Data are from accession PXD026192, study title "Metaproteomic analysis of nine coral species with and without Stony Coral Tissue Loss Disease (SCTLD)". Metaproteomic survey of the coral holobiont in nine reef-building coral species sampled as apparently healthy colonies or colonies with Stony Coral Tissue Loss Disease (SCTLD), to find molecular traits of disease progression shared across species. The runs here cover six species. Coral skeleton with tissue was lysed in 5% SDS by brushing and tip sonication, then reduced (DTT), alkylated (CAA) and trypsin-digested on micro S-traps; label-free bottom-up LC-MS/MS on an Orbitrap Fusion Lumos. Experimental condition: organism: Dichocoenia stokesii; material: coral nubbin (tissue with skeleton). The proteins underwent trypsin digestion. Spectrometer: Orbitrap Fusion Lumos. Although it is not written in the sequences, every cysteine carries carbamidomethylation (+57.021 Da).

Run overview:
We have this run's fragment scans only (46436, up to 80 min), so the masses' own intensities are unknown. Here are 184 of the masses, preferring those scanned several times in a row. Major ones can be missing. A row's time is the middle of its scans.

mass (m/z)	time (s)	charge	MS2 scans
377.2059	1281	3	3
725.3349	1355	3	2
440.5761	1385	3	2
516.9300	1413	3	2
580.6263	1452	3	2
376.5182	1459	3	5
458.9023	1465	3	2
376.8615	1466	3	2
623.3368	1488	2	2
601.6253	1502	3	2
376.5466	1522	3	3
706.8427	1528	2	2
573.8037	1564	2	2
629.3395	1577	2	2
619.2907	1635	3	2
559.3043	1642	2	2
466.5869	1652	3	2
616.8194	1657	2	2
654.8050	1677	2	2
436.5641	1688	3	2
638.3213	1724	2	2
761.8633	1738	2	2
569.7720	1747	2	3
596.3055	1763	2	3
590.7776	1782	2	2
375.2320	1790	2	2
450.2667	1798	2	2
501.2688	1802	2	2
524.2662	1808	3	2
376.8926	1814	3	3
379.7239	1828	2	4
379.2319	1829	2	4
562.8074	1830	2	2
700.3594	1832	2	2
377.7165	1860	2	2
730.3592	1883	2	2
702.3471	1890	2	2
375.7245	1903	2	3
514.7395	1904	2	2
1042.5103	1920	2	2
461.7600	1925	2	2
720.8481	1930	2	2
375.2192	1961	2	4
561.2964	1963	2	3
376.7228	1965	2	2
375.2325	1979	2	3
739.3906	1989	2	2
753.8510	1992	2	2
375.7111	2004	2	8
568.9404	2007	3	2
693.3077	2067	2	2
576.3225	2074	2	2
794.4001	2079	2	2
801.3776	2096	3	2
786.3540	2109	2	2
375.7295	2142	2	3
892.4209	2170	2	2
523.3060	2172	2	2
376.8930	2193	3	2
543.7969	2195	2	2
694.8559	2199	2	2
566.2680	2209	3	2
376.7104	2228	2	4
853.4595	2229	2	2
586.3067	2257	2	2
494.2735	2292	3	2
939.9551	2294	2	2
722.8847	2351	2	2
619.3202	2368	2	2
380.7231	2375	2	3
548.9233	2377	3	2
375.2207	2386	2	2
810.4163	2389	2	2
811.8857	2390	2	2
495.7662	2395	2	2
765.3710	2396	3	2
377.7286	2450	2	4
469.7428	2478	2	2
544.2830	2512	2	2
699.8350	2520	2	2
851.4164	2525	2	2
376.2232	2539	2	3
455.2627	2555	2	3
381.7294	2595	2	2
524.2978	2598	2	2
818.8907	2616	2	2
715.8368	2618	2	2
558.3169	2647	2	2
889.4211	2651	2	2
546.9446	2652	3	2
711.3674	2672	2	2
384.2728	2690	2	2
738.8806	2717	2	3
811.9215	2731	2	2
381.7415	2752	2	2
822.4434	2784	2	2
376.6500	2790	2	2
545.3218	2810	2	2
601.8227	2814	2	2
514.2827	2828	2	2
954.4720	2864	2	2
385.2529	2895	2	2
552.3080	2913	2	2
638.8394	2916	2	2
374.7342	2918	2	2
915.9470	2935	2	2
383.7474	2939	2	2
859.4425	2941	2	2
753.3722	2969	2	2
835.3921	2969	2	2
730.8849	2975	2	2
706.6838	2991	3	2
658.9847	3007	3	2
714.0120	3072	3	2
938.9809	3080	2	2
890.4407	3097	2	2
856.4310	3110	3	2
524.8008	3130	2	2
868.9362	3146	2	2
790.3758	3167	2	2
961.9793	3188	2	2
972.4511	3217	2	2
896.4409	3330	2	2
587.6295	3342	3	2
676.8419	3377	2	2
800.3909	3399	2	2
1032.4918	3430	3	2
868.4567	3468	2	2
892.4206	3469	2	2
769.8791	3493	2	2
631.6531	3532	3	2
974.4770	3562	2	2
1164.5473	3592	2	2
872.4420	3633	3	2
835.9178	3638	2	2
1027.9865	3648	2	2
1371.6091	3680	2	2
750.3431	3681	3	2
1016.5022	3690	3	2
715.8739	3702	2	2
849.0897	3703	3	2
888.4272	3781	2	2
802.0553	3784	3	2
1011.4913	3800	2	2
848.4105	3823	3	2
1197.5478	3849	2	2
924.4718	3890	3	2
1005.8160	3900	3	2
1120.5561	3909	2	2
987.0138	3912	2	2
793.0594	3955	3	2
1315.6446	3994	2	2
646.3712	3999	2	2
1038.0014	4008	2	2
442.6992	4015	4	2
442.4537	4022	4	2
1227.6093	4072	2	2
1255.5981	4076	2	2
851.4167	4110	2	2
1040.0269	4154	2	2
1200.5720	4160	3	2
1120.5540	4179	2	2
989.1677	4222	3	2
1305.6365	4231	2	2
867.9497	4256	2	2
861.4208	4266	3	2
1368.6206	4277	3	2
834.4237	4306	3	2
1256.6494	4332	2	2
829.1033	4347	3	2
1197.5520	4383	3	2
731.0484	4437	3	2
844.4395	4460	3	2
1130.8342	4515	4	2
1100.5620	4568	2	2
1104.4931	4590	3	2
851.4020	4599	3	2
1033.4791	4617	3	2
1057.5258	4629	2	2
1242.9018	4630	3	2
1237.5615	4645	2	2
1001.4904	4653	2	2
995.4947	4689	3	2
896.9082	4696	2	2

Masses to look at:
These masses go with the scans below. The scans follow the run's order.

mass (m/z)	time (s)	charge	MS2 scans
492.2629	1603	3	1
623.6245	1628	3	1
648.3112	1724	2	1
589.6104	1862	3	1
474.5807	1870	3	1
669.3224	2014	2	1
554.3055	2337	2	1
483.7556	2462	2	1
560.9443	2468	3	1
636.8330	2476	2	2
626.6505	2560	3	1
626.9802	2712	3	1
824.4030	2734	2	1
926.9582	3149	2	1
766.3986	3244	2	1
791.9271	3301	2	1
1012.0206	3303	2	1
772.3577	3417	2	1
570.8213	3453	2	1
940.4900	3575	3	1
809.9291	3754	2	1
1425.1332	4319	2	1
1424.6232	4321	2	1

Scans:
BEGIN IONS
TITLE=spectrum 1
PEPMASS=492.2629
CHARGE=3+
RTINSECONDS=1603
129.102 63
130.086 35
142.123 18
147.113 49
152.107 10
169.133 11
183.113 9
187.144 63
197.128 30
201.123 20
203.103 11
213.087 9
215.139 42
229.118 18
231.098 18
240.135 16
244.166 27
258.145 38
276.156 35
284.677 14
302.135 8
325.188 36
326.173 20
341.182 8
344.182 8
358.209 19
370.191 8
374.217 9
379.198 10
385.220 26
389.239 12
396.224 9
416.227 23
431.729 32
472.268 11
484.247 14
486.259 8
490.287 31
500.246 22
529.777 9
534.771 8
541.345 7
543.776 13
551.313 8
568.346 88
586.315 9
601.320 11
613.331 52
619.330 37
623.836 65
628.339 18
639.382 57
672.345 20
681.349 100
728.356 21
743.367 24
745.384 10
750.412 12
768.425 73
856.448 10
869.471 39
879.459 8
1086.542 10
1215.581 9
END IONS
Putative peptide: LDLRDDKETIEK (99%)
Peak labels: 681.349 (y11++), 623.836 (y10++), 129.102 (y1-H2O), 187.144 (int. TI-CO), 613.331 (b5), 147.113 (y1), 215.139 (int. TI), 258.145 (y2-H2O), 619.330 (y5), 130.086 (y1-NH3), 276.156 (y2), 431.729 (y7++), 490.287 (y4), 197.128 (int. TI-H2O), 385.220 (int. DLR), 416.227 (y10+++), 500.246 (int. DLRD), 728.356 (b6), 672.345 (y11-H2O++), 201.123 (a2), 326.173 (int. ETI-H2O), 229.118 (b2), 231.098 (int. ET), 484.247 (b8-H2O++), 543.776 (b9++), 389.239 (y3), 203.103 (int. ET-CO), 601.320 (y5-H2O), 1086.542 (b9), 856.448 (b7), 213.087 (int. ET-H2O), 374.217 (y6++), 486.259 (precursor-H2O+++), 534.771 (b9-H2O++), 344.182 (int. ETI)

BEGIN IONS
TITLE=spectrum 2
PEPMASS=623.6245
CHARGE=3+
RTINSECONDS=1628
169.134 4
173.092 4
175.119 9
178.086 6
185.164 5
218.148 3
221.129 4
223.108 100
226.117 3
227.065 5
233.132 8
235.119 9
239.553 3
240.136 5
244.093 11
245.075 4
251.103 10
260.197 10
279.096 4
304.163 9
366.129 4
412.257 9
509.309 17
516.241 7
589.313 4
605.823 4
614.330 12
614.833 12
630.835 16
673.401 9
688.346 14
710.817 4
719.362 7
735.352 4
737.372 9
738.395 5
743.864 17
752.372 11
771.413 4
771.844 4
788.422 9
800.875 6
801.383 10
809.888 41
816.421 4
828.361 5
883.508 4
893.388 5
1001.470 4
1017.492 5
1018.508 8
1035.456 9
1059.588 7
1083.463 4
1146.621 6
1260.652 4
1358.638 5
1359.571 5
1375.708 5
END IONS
Putative peptide: SYDQDNSGTIDRQELK (99%)
Peak labels: 223.108 (a2), 809.888 (y14++), 743.864 (y13-NH3++), 630.835 (y11++), 688.346 (y12++), 752.372 (y13++), 244.093 (int. DQ), 251.103 (b2), 801.383 (y14-NH3++), 260.197 (y2), 673.401 (y5), 788.422 (y6), 1059.588 (y9), 800.875 (y14-H2O++), 1146.621 (y10), 1358.638 (y12-NH3), 1375.708 (y12), 1260.652 (y11), 883.508 (y7-H2O), 366.129 (b3), 771.413 (y6-NH3), 279.096 (int. YD)

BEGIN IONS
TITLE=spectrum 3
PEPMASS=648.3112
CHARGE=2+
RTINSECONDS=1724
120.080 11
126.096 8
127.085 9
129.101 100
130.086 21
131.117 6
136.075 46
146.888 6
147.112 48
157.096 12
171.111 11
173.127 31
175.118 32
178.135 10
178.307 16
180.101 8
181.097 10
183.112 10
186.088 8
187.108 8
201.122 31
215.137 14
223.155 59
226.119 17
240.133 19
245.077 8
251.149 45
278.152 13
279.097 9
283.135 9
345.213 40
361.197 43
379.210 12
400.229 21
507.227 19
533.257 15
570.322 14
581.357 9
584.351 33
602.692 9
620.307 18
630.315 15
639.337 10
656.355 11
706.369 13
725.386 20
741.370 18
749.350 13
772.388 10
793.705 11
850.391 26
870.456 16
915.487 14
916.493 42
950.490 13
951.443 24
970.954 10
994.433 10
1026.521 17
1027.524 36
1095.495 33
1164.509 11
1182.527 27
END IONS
Putative peptide: LSGSTTEINDMK (99%)
Peak labels: 129.101 (y1-H2O), 147.112 (y1), 1095.495 (y10), 173.127 (a2), 201.122 (b2), 1182.527 (y11), 850.391 (y7), 951.443 (y8), 130.086 (y1-NH3), 240.133 (b3-H2O), 507.227 (y4), 620.307 (y5), 278.152 (y2), 749.350 (y6), 1164.509 (y11-H2O), 183.112 (b2-H2O)

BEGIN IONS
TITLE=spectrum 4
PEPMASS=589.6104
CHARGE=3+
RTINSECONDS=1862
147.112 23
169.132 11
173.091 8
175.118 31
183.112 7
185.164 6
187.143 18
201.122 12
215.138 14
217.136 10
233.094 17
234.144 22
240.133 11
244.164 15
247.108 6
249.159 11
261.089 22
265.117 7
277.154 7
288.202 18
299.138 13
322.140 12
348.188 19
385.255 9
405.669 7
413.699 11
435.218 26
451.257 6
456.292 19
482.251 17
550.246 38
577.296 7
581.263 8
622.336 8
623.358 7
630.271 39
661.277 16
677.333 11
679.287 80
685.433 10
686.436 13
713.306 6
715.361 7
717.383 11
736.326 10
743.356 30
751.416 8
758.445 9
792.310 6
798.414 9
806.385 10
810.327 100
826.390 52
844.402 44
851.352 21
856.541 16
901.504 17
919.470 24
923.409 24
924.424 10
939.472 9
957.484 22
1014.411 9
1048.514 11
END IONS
Putative peptide: KQEEDLTLMEDSNSK (99%)
Peak labels: 810.327 (y7), 679.287 (y6), 826.390 (b7-H2O), 844.402 (b7), 630.271 (b5), 550.246 (y5), 743.356 (b6), 435.218 (y4), 923.409 (y8), 147.112 (y1), 957.484 (b8), 234.144 (y2), 261.089 (int. ME), 348.188 (y3), 187.143 (int. LT-CO), 233.094 (int. ME-CO), 661.277 (y6-H2O), 215.138 (int. LT), 240.133 (b2-NH3), 413.699 (b7-H2O++), 939.472 (b8-H2O), 715.361 (a6), 405.669 (y7++), 792.310 (y7-H2O)

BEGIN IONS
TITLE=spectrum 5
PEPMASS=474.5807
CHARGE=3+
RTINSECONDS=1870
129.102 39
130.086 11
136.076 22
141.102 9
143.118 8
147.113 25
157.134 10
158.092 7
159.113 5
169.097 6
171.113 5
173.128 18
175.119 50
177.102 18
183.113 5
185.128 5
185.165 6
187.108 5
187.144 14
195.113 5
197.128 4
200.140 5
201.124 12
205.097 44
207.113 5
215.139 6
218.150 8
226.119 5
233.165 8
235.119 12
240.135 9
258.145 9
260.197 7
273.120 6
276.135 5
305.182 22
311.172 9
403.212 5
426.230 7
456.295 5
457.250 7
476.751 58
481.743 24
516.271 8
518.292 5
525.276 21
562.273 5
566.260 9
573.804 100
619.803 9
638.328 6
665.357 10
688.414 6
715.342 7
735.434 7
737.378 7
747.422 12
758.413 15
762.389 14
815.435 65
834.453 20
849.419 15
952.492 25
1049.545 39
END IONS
Putative peptide: FGAPPHGGGGIGLER (99%)
Peak labels: 573.804 (y12++), 815.435 (y9), 476.751 (y10++), 175.119 (y1), 205.097 (b2), 1049.545 (y11), 952.492 (y10), 525.276 (y11++), 177.102 (a2), 758.413 (y8), 235.119 (int. PH), 141.102 (int. AP-CO), 516.271 (y11-H2O++), 143.118 (int. GI-CO), 158.092 (y1-NH3), 169.097 (int. AP), 171.113 (int. GI), 276.135 (b3), 226.119 (int. GAP), 195.113 (int. PP)

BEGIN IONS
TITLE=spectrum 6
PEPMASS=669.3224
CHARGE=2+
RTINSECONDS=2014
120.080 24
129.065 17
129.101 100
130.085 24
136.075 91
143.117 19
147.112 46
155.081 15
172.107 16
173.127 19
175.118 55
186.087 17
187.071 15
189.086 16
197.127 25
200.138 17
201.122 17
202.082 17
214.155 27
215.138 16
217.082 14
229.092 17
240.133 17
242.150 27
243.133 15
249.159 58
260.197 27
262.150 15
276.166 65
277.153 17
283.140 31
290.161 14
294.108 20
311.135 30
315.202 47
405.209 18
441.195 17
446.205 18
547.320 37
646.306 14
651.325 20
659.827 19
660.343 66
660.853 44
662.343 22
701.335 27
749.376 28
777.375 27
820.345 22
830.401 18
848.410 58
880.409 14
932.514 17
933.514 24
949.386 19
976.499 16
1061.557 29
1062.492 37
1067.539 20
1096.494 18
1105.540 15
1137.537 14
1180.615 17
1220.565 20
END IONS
Putative peptide: QIDTMAAEYPAK (90%)
Peak labels: 129.101 (y1-H2O), 136.075 (imm. Y), 660.343 (y6-H2O), 315.202 (y3), 147.112 (y1), 749.376 (y7), 214.155 (a2), 242.150 (b2), 130.085 (y1-NH3), 1096.494 (y10), 441.195 (b4-NH3), 201.122 (y2-NH3), 200.138 (y2-H2O), 880.409 (y8)

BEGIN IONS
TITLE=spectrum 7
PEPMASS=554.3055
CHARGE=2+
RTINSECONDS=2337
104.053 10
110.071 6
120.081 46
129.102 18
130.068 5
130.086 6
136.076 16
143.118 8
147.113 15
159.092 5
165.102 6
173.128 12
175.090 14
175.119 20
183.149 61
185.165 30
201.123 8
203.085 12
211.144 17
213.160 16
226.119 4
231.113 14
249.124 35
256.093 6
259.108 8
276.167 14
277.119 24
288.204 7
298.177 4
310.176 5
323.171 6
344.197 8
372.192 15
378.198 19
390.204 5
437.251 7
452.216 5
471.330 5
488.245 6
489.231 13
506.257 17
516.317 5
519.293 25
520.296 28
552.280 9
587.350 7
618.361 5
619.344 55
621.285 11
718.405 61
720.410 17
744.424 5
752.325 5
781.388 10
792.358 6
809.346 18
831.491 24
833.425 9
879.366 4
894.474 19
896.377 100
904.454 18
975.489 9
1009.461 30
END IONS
Putative peptide: EFIVLQGSSK (99%)
Peak labels: 718.405 (y7), 619.344 (y6), 120.081 (imm. F), 249.124 (a2), 831.491 (y8), 277.119 (b2), 378.198 (y4), 129.102 (y1-H2O), 506.257 (y5), 372.192 (b3-H2O), 147.113 (y1), 489.231 (y5-NH3), 259.108 (b2-H2O), 488.245 (y5-H2O), 130.086 (y1-NH3), 310.176 (y6++), 390.204 (b3)
Another precursor seems to contribute: MAADMAVELR/2 at m/z 553.77, with 175.119 (y1), 203.085 (b2), 288.204 (y2), 516.317 (y4), 587.350 (y5), 904.454 (y8), 975.489 (y9)

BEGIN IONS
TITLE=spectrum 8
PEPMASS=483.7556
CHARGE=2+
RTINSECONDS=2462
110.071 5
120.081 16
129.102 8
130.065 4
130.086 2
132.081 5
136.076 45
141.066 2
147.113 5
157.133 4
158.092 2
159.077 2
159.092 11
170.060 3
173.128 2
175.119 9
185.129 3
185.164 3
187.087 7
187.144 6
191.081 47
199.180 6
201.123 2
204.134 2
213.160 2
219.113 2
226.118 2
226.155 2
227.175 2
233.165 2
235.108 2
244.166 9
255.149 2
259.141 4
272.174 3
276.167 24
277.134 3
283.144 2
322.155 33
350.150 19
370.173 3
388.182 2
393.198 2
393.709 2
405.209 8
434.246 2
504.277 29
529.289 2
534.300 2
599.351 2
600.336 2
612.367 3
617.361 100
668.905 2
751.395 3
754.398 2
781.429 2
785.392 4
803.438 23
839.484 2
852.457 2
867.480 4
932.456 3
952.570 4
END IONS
Putative peptide: YWLVETR (99%)
Peak labels: 617.361 (y5), 136.076 (imm. Y), 322.155 (a2), 504.277 (y4), 276.167 (y2), 803.438 (y6), 350.150 (b2), 159.092 (imm. W), 175.119 (y1), 405.209 (y3), 259.141 (y2-NH3), 185.164 (int. LV-CO), 388.182 (y3-NH3), 213.160 (int. LV), 158.092 (y1-NH3), 600.336 (y5-NH3), 393.709 (y6-NH3++), 599.351 (y5-H2O)

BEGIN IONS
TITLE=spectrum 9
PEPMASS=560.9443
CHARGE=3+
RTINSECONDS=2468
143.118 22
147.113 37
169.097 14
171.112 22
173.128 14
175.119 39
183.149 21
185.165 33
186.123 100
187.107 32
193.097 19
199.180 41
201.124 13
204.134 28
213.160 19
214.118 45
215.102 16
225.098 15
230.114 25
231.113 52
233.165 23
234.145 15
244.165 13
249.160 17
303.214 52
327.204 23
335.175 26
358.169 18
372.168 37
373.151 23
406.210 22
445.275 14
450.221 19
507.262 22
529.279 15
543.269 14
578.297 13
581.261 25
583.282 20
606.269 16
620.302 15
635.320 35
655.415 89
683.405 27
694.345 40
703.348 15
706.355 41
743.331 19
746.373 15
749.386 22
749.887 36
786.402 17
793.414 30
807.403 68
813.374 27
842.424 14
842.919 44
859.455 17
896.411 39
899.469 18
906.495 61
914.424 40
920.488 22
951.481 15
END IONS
Putative peptide: QFNFSHITAGATAMGK (99%)
Peak labels: 186.123 (y2-H2O), 807.403 (y9), 706.355 (y8), 694.345 (y14-H2O++), 372.168 (b3-H2O), 147.113 (y1), 635.320 (y7), 187.107 (y2-NH3), 204.134 (y2), 335.175 (y3), 230.114 (int. TAG), 373.151 (b3-NH3), 406.210 (y4), 507.262 (y5), 920.488 (y10), 743.331 (b6-H2O), 606.269 (b5-H2O), 529.279 (y11++), 703.348 (y14++), 578.297 (y6)

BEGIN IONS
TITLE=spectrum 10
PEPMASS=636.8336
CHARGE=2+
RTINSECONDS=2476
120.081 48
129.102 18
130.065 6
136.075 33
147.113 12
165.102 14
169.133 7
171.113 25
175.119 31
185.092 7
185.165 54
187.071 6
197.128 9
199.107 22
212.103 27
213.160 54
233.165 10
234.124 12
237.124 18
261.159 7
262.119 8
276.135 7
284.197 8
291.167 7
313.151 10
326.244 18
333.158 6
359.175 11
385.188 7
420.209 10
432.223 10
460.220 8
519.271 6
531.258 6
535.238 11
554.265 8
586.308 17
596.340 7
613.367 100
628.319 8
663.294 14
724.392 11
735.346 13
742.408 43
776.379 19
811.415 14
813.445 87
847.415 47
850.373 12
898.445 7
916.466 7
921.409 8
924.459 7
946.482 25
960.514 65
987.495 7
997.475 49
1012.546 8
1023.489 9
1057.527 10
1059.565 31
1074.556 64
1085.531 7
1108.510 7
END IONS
Putative peptide: TPNFAEPVLER (99%)
Peak labels: 613.367 (y5), 813.445 (y7), 960.514 (y8), 1074.556 (y9), 185.165 (int. VL-CO), 213.160 (int. VL), 120.081 (imm. F), 742.408 (y6), 175.119 (y1), 212.103 (int. PN), 171.113 (a2), 199.107 (b2), 586.308 (y10++), 234.124 (int. NF-CO), 724.392 (y6-H2O), 432.223 (a4), 313.151 (b3), 1057.527 (y9-NH3), 197.128 (int. PV), 460.220 (b4), 262.119 (int. NF), 628.319 (precursor-NH3++), 596.340 (y5-NH3), 169.133 (int. PV-CO), 333.158 (int. NFA), 531.258 (b5)

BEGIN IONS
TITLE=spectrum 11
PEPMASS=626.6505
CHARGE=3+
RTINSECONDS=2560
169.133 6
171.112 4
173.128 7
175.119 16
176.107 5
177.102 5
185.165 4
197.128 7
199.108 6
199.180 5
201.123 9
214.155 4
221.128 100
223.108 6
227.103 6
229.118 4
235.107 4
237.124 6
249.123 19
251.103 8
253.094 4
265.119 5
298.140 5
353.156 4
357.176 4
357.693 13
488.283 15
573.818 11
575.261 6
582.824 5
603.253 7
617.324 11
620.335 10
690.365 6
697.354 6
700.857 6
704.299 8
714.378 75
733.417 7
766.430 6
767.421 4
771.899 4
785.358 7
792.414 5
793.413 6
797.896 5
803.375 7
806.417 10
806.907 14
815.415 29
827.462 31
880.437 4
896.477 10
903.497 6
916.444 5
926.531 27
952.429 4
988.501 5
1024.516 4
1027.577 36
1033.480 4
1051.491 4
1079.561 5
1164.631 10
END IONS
Putative peptide: TFSYTNHTVLPEALER (99%)
Peak labels: 221.128 (a2), 714.378 (y6), 1027.577 (y9), 827.462 (y7), 815.415 (y14++), 926.531 (y8), 249.123 (b2), 175.119 (y1), 488.283 (y4), 806.907 (y14-NH3++), 357.693 (y6++), 617.324 (y5), 573.818 (y10-H2O++), 1164.631 (y10), 806.417 (y14-H2O++), 201.123 (int. TV), 251.103 (int. SY), 173.128 (int. TV-CO), 690.365 (y12++), 223.108 (int. SY-CO), 227.103 (int. PE), 237.124 (int. YT-CO), 199.108 (int. PE-CO), 697.354 (y6-NH3), 265.119 (int. YT), 582.824 (y10++), 298.140 (int. PEA), 235.107 (int. FS), 771.899 (y13++), 880.437 (y15-NH3++), 1033.480 (b9-H2O), 353.156 (int. TNH), 1051.491 (b9)

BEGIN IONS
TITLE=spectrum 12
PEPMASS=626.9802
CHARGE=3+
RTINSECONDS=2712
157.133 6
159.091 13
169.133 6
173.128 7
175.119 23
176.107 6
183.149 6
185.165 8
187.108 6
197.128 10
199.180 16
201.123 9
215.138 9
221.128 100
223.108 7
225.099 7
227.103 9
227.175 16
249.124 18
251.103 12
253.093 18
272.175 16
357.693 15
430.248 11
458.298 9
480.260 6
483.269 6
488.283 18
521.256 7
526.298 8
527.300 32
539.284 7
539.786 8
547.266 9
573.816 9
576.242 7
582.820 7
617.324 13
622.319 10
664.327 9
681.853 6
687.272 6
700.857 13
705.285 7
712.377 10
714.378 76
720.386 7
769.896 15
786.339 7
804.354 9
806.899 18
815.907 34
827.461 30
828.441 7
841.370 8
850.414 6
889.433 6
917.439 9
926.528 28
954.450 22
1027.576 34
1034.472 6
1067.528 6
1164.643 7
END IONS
Relative to scan 11, the neutral mass is about 0.99 Da heavier. The peaks in common include scan 11's y5, y6, y6++, y7, y8, y9, y10 and y10++. Moved by the same mass, divided by the ion's charge: that scan's y14++ to 815.907.
Putative peptide: TFSYTN(deam)HTVLPEALER (90%)
Peak labels: 221.128 (a2), 714.378 (y6), 1027.576 (y9), 815.907 (y14++), 827.461 (y7), 926.528 (y8), 175.119 (y1), 806.899 (y14-H2O++), 488.283 (y4), 253.093 (int. N(deam)H), 249.124 (b2), 357.693 (y6++), 617.324 (y5), 251.103 (int. SY), 227.103 (int. PE), 201.123 (int. TV), 573.816 (y10-H2O++), 223.108 (int. SY-CO), 582.820 (y10++), 1164.643 (y10), 225.099 (int. N(deam)H-CO), 173.128 (int. TV-CO), 889.433 (y15++), 681.853 (y12-H2O++)

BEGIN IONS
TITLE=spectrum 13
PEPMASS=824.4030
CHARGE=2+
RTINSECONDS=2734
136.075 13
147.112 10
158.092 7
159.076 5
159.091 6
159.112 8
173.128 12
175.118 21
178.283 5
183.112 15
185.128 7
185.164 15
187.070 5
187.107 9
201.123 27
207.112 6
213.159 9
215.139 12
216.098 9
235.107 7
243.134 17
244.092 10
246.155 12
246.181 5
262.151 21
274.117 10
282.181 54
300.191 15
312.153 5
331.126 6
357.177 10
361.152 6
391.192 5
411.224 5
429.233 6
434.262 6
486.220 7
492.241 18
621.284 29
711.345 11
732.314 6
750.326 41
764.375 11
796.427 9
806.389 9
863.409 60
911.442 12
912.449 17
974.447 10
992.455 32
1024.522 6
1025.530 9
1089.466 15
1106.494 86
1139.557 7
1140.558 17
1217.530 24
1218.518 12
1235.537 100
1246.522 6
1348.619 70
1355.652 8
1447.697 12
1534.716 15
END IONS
Putative peptide: IANLENELEETESR at M+1 (99%)
Peak labels: 1235.537 (y10), 1106.494 (y9), 1348.619 (y11), 863.409 (y7), 750.326 (y6), 992.455 (y8), 621.284 (y5), 1217.530 (y10-H2O), 175.118 (y1), 262.151 (y2), 492.241 (y4), 243.134 (int. LE), 1089.466 (y9-NH3), 1218.518 (y10-NH3), 215.139 (int. LE-CO), 974.447 (y8-H2O), 357.177 (int. NLE), 244.092 (int. EN), 216.098 (int. EN-CO), 486.220 (int. LENE), 185.128 (b2), 158.092 (y1-NH3), 732.314 (y6-H2O), 391.192 (y3)

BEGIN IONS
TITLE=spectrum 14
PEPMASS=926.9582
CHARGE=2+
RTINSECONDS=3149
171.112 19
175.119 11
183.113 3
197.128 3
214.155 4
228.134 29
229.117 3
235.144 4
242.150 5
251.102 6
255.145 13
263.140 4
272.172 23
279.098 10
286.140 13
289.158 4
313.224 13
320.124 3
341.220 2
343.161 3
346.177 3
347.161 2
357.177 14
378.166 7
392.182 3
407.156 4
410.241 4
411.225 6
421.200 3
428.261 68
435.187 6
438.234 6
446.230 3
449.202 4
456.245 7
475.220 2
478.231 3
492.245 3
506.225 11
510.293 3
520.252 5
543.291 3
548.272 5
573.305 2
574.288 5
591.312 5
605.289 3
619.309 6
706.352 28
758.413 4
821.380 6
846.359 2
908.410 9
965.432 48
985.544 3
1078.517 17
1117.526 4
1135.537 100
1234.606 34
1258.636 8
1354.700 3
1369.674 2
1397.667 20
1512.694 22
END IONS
Putative peptide: VAGIDYVGLGSDYDGVPR (99%)
Peak labels: 1135.537 (y11), 428.261 (y4), 965.432 (y9), 1234.606 (y12), 228.134 (b3), 706.352 (y6), 272.172 (y2), 1512.694 (y14), 1397.667 (y13), 171.112 (b2), 1078.517 (y10), 357.177 (int. AGID), 286.140 (int. GID), 313.224 (a4), 255.145 (y2-NH3), 175.119 (y1), 279.098 (int. DY), 908.410 (y8), 378.166 (int. DYV), 456.245 (b5), 619.309 (b6), 435.187 (int. DYVG), 251.102 (int. DY-CO), 821.380 (y7), 438.234 (b5-H2O), 591.312 (a6), 242.150 (int. AGI), 235.144 (int. YV-CO), 449.202 (int. GIDY), 263.140 (int. YV), 1117.526 (y11-H2O), 543.291 (y5), 392.182 (int. IDY), 197.128 (int. VP), 229.117 (int. ID), 341.220 (b4)

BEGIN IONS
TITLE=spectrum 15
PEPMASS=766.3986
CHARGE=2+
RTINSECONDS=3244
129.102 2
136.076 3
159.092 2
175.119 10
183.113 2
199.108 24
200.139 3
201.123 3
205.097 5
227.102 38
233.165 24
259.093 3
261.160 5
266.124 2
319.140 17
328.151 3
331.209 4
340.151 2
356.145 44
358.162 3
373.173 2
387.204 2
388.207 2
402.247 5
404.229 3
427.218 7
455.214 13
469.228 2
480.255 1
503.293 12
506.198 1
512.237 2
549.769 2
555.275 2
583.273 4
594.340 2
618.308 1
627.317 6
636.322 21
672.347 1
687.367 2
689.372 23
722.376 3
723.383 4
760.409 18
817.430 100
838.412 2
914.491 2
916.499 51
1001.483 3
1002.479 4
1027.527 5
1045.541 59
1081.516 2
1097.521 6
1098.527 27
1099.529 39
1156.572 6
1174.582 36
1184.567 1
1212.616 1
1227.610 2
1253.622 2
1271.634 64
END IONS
Putative peptide: FLPEEVGAWTAGVR (99%)
Peak labels: 817.430 (y8), 1271.634 (y12), 1045.541 (y10), 916.499 (y9), 356.145 (int. PEE), 227.102 (int. PE), 1174.582 (y11), 233.165 (a2), 199.108 (int. PE-CO), 689.372 (y6), 636.322 (y12++), 760.409 (y7), 455.214 (int. PEEV), 503.293 (y5), 175.119 (y1), 627.317 (y12-H2O++), 1156.572 (y11-H2O), 402.247 (y4), 261.160 (b2), 1027.527 (y10-H2O), 331.209 (y3), 583.273 (int. PEEVGA), 358.162 (int. EEV), 259.093 (int. EE), 1253.622 (y12-H2O), 159.092 (imm. W), 512.237 (int. PEEVG), 340.151 (int. EEV-H2O), 469.228 (int. LPEE), 672.347 (y6-NH3)

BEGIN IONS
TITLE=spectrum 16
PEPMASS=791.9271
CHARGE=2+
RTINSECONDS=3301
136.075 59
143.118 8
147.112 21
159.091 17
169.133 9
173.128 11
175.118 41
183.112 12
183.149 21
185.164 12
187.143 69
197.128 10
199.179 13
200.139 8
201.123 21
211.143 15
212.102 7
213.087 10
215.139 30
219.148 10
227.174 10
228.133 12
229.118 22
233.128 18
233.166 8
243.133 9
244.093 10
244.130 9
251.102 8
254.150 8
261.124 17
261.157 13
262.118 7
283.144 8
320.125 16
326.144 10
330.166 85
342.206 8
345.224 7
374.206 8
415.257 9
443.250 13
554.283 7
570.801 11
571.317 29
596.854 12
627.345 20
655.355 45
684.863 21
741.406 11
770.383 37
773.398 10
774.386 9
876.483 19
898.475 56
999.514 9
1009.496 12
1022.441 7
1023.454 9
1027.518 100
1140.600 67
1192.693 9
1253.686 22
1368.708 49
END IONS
Putative peptide: TLDLLEKDYFGLR (99%)
Peak labels: 1027.518 (y8), 330.166 (b3), 187.143 (a2), 1140.600 (y9), 136.075 (imm. Y), 898.475 (y7), 1368.708 (y11), 655.355 (y5), 175.118 (y1), 770.383 (y6), 215.139 (b2), 229.118 (int. LD), 1253.686 (y10), 201.123 (int. LD-CO), 684.863 (y11++), 627.345 (y10++), 443.250 (b4), 199.179 (int. LL-CO), 570.801 (y9++), 741.406 (y12++), 227.174 (int. LL), 197.128 (b2-H2O), 243.133 (int. LE), 244.130 (int. KD), 415.257 (a4), 345.224 (y3)

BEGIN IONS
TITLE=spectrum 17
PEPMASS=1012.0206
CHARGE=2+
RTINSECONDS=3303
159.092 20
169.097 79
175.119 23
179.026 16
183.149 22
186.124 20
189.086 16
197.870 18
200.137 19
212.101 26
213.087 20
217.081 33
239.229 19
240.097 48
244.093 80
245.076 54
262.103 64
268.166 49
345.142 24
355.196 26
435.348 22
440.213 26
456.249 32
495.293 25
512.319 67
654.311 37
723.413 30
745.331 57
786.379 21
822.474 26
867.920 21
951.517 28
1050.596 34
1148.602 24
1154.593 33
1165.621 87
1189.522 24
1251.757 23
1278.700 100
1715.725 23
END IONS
Putative peptide: KGVNLPNVEVDLPAVSEQD (99%)
Peak labels: 1278.700 (b12), 1165.621 (b11), 244.093 (y2-H2O), 169.097 (b2-NH3), 512.319 (b5), 262.103 (y2), 745.331 (y7), 245.076 (y2-NH3), 268.166 (b3-NH3), 654.311 (int. PNVEVD), 1050.596 (b10), 217.081 (int. SE), 723.413 (b7), 951.517 (b9), 212.101 (int. PN), 355.196 (int. PAVS), 440.213 (int. PNVE), 822.474 (b8), 495.293 (b5-NH3), 1148.602 (b11-NH3), 345.142 (int. SEQ), 186.124 (b2), 189.086 (int. SE-CO)

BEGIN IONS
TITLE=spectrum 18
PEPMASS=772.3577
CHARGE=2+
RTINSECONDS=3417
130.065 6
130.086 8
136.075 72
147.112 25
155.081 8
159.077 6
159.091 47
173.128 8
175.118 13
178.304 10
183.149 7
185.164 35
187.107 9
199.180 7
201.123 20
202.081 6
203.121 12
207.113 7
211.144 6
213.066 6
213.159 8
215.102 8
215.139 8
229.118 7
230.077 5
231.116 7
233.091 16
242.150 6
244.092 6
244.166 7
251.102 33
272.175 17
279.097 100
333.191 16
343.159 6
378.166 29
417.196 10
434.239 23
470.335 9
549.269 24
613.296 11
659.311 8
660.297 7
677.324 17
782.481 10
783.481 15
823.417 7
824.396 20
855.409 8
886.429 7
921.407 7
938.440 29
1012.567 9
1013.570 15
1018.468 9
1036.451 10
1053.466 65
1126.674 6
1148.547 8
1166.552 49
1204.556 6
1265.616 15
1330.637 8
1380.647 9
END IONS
Putative peptide: YDVIDNFQDTWK (99%)
Peak labels: 279.097 (b2), 136.075 (imm. Y), 1053.466 (y8), 1166.552 (y9), 159.091 (imm. W), 185.164 (int. VI-CO), 251.102 (a2), 938.440 (y7), 378.166 (b3), 147.112 (y1), 549.269 (y4), 434.239 (y3), 824.396 (y6), 201.123 (int. ID-CO), 677.324 (y5), 333.191 (y2), 1265.616 (y10), 1036.451 (y8-NH3), 1380.647 (y11), 187.107 (int. DV-CO), 130.086 (y1-NH3), 215.102 (int. DV), 213.159 (int. VI), 659.311 (y5-H2O), 1148.547 (y9-H2O), 660.297 (y5-NH3), 229.118 (int. ID), 921.407 (y7-NH3), 343.159 (int. IDN), 202.081 (int. DN-CO), 244.092 (int. QD), 230.077 (int. DN)

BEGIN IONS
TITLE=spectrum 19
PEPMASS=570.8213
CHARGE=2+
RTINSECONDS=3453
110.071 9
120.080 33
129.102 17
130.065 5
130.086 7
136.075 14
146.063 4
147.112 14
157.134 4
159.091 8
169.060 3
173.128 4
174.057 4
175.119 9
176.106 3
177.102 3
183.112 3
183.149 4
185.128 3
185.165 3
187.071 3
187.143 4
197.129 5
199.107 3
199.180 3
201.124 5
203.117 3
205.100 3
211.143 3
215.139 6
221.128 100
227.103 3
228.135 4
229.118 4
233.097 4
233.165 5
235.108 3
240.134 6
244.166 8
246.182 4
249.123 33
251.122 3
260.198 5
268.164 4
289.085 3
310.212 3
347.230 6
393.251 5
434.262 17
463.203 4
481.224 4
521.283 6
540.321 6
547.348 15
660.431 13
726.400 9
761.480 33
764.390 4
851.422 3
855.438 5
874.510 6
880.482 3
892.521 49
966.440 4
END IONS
Putative peptide: TFMTILSSLK (99%)
Peak labels: 221.128 (a2), 892.521 (y8), 249.123 (b2), 120.080 (imm. F), 761.480 (y7), 434.262 (y4), 129.102 (y1-H2O), 547.348 (y5), 147.112 (y1), 660.431 (y6), 130.086 (y1-NH3), 347.230 (y3), 874.510 (y8-H2O), 215.139 (int. TI), 201.124 (int. LS), 197.129 (int. TI-H2O), 260.198 (y2), 187.143 (int. TI-CO), 173.128 (int. LS-CO), 463.203 (b4-H2O), 233.097 (int. MT), 183.112 (int. LS-H2O), 205.100 (int. MT-CO)
Another precursor seems to contribute: EGVEWFFVK/2 at m/z 570.79, with 187.071 (b2), 246.182 (y2), 393.251 (y3), 540.321 (y4), 726.400 (y5), 855.438 (y6)

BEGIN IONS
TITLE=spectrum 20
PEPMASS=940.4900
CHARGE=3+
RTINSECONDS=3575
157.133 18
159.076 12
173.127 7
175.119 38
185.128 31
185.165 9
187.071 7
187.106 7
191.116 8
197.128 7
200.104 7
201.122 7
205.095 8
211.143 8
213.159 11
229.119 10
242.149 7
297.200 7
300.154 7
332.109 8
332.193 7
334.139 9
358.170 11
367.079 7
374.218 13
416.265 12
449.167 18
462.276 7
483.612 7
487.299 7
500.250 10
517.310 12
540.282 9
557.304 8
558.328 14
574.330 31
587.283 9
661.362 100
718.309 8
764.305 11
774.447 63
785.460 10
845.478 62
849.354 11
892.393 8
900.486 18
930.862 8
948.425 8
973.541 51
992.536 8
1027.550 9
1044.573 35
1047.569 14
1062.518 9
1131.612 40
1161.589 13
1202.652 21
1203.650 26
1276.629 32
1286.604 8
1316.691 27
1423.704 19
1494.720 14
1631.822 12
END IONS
Putative peptide: LAFGEDSEVIKNSLNASAQAISGTGALR (99%)
Peak labels: 661.362 (y7), 774.447 (y8), 845.478 (y9), 973.541 (y10), 1131.612 (y12), 175.119 (y1), 1044.573 (y11), 574.330 (y6), 185.128 (b2), 1316.691 (y14), 1203.650 (y13 iso1), 1202.652 (y13), 157.133 (a2), 449.167 (int. FGED), 416.265 (y4), 517.310 (y5), 159.076 (int. AS), 358.170 (int. ASAQ), 849.354 (b8), 213.159 (int. VI), 500.250 (b5-H2O), 229.119 (int. EV), 185.165 (int. VI-CO), 1027.550 (y11-NH3), 334.139 (int. FGE), 1286.604 (b12-NH3), 948.425 (b9), 205.095 (int. FG), 332.109 (int. EDS), 557.304 (y6-NH3), 332.193 (b3), 242.149 (int. GAL), 201.122 (int. SL), 187.071 (int. GE), 200.104 (int. AQ), 173.127 (int. SL-CO)

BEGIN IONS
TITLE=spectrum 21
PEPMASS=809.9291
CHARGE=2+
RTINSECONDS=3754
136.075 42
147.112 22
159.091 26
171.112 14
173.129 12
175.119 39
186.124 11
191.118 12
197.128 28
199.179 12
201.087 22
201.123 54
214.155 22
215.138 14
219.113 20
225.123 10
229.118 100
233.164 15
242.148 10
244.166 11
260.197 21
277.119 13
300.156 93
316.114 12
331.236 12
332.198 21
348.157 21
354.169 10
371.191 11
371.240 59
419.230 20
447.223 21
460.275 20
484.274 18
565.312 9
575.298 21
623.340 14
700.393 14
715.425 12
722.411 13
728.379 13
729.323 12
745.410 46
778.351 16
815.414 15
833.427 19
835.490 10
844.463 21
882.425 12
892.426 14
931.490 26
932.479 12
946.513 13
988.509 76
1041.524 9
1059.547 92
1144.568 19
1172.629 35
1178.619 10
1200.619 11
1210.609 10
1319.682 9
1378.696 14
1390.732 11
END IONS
Putative peptide: VEAFIAGWGLDEALK (99%)
Peak labels: 229.118 (b2), 300.156 (b3), 1059.547 (y10), 988.509 (y9), 201.123 (a2), 745.410 (y7), 1172.629 (y11), 159.091 (imm. W), 931.490 (y8), 201.087 (int. EA), 147.112 (y1), 332.198 (int. AFI), 260.197 (y2), 348.157 (int. EAF), 447.223 (b4), 575.298 (y5), 419.230 (a4), 219.113 (int. AF), 460.275 (y4), 171.112 (int. GL), 728.379 (y7-NH3), 331.236 (y3), 191.118 (int. AF-CO), 316.114 (int. DEA), 1390.732 (y13), 242.148 (int. IAG), 1041.524 (y10-H2O)

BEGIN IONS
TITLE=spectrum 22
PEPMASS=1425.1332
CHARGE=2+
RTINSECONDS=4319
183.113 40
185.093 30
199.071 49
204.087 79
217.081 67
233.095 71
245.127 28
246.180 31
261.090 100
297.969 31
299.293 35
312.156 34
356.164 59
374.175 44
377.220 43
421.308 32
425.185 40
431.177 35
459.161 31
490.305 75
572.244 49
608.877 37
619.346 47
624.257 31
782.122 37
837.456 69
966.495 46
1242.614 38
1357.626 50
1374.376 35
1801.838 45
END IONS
Putative peptide: EMLSEVDEDGSGEIDFEEFAELMVK at M+1 (90%)
Peak labels: 261.090 (b2), 490.305 (y4), 233.095 (a2), 837.456 (y7), 217.081 (int. SE), 356.164 (b3-H2O), 1357.626 (y11), 199.071 (int. SE-H2O), 572.244 (b5-H2O), 619.346 (y5), 966.495 (y8), 374.175 (b3), 377.220 (y3), 1242.614 (y10), 431.177 (int. SEVD), 246.180 (y2)

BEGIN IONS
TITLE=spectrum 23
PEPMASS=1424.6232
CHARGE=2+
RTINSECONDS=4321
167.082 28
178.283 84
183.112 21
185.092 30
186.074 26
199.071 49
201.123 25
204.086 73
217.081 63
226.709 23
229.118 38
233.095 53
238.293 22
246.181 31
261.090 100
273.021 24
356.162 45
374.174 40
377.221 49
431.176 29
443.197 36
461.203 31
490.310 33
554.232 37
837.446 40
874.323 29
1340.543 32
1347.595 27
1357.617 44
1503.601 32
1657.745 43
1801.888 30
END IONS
Putative peptide: EMLSEVDEDGSGEIDFEEFAELMVK (90%)
Peak labels: 261.090 (b2), 233.095 (a2), 377.221 (y3), 356.162 (b3-H2O), 1357.617 (y11), 837.446 (y7), 374.174 (b3), 443.197 (b4-H2O), 490.310 (y4), 246.181 (y2), 461.203 (b4), 431.176 (int. SEVD)

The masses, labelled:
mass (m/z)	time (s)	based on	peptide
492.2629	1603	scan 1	LDLRDDKETIEK
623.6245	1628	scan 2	SYDQDNSGTIDRQELK
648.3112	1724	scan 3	LSGSTTEINDMK
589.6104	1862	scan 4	KQEEDLTLMEDSNSK
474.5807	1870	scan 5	FGAPPHGGGGIGLER
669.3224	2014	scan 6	QIDTMAAEYPAK
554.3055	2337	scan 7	EFIVLQGSSK
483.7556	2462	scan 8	YWLVETR
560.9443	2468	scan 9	QFNFSHITAGATAMGK
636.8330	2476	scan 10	TPNFAEPVLER
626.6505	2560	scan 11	TFSYTNHTVLPEALER
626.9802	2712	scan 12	TFSYTN(deam)HTVLPEALER
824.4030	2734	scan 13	IANLENELEETESR at M+1
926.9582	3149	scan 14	VAGIDYVGLGSDYDGVPR
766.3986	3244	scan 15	FLPEEVGAWTAGVR
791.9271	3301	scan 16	TLDLLEKDYFGLR
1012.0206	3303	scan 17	KGVNLPNVEVDLPAVSEQD
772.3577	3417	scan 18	YDVIDNFQDTWK
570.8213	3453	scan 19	TFMTILSSLK
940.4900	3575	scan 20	LAFGEDSEVIKNSLNASAQAISGTGALR
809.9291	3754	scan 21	VEAFIAGWGLDEALK
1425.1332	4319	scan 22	EMLSEVDEDGSGEIDFEEFAELMVK at M+1
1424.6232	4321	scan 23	EMLSEVDEDGSGEIDFEEFAELMVK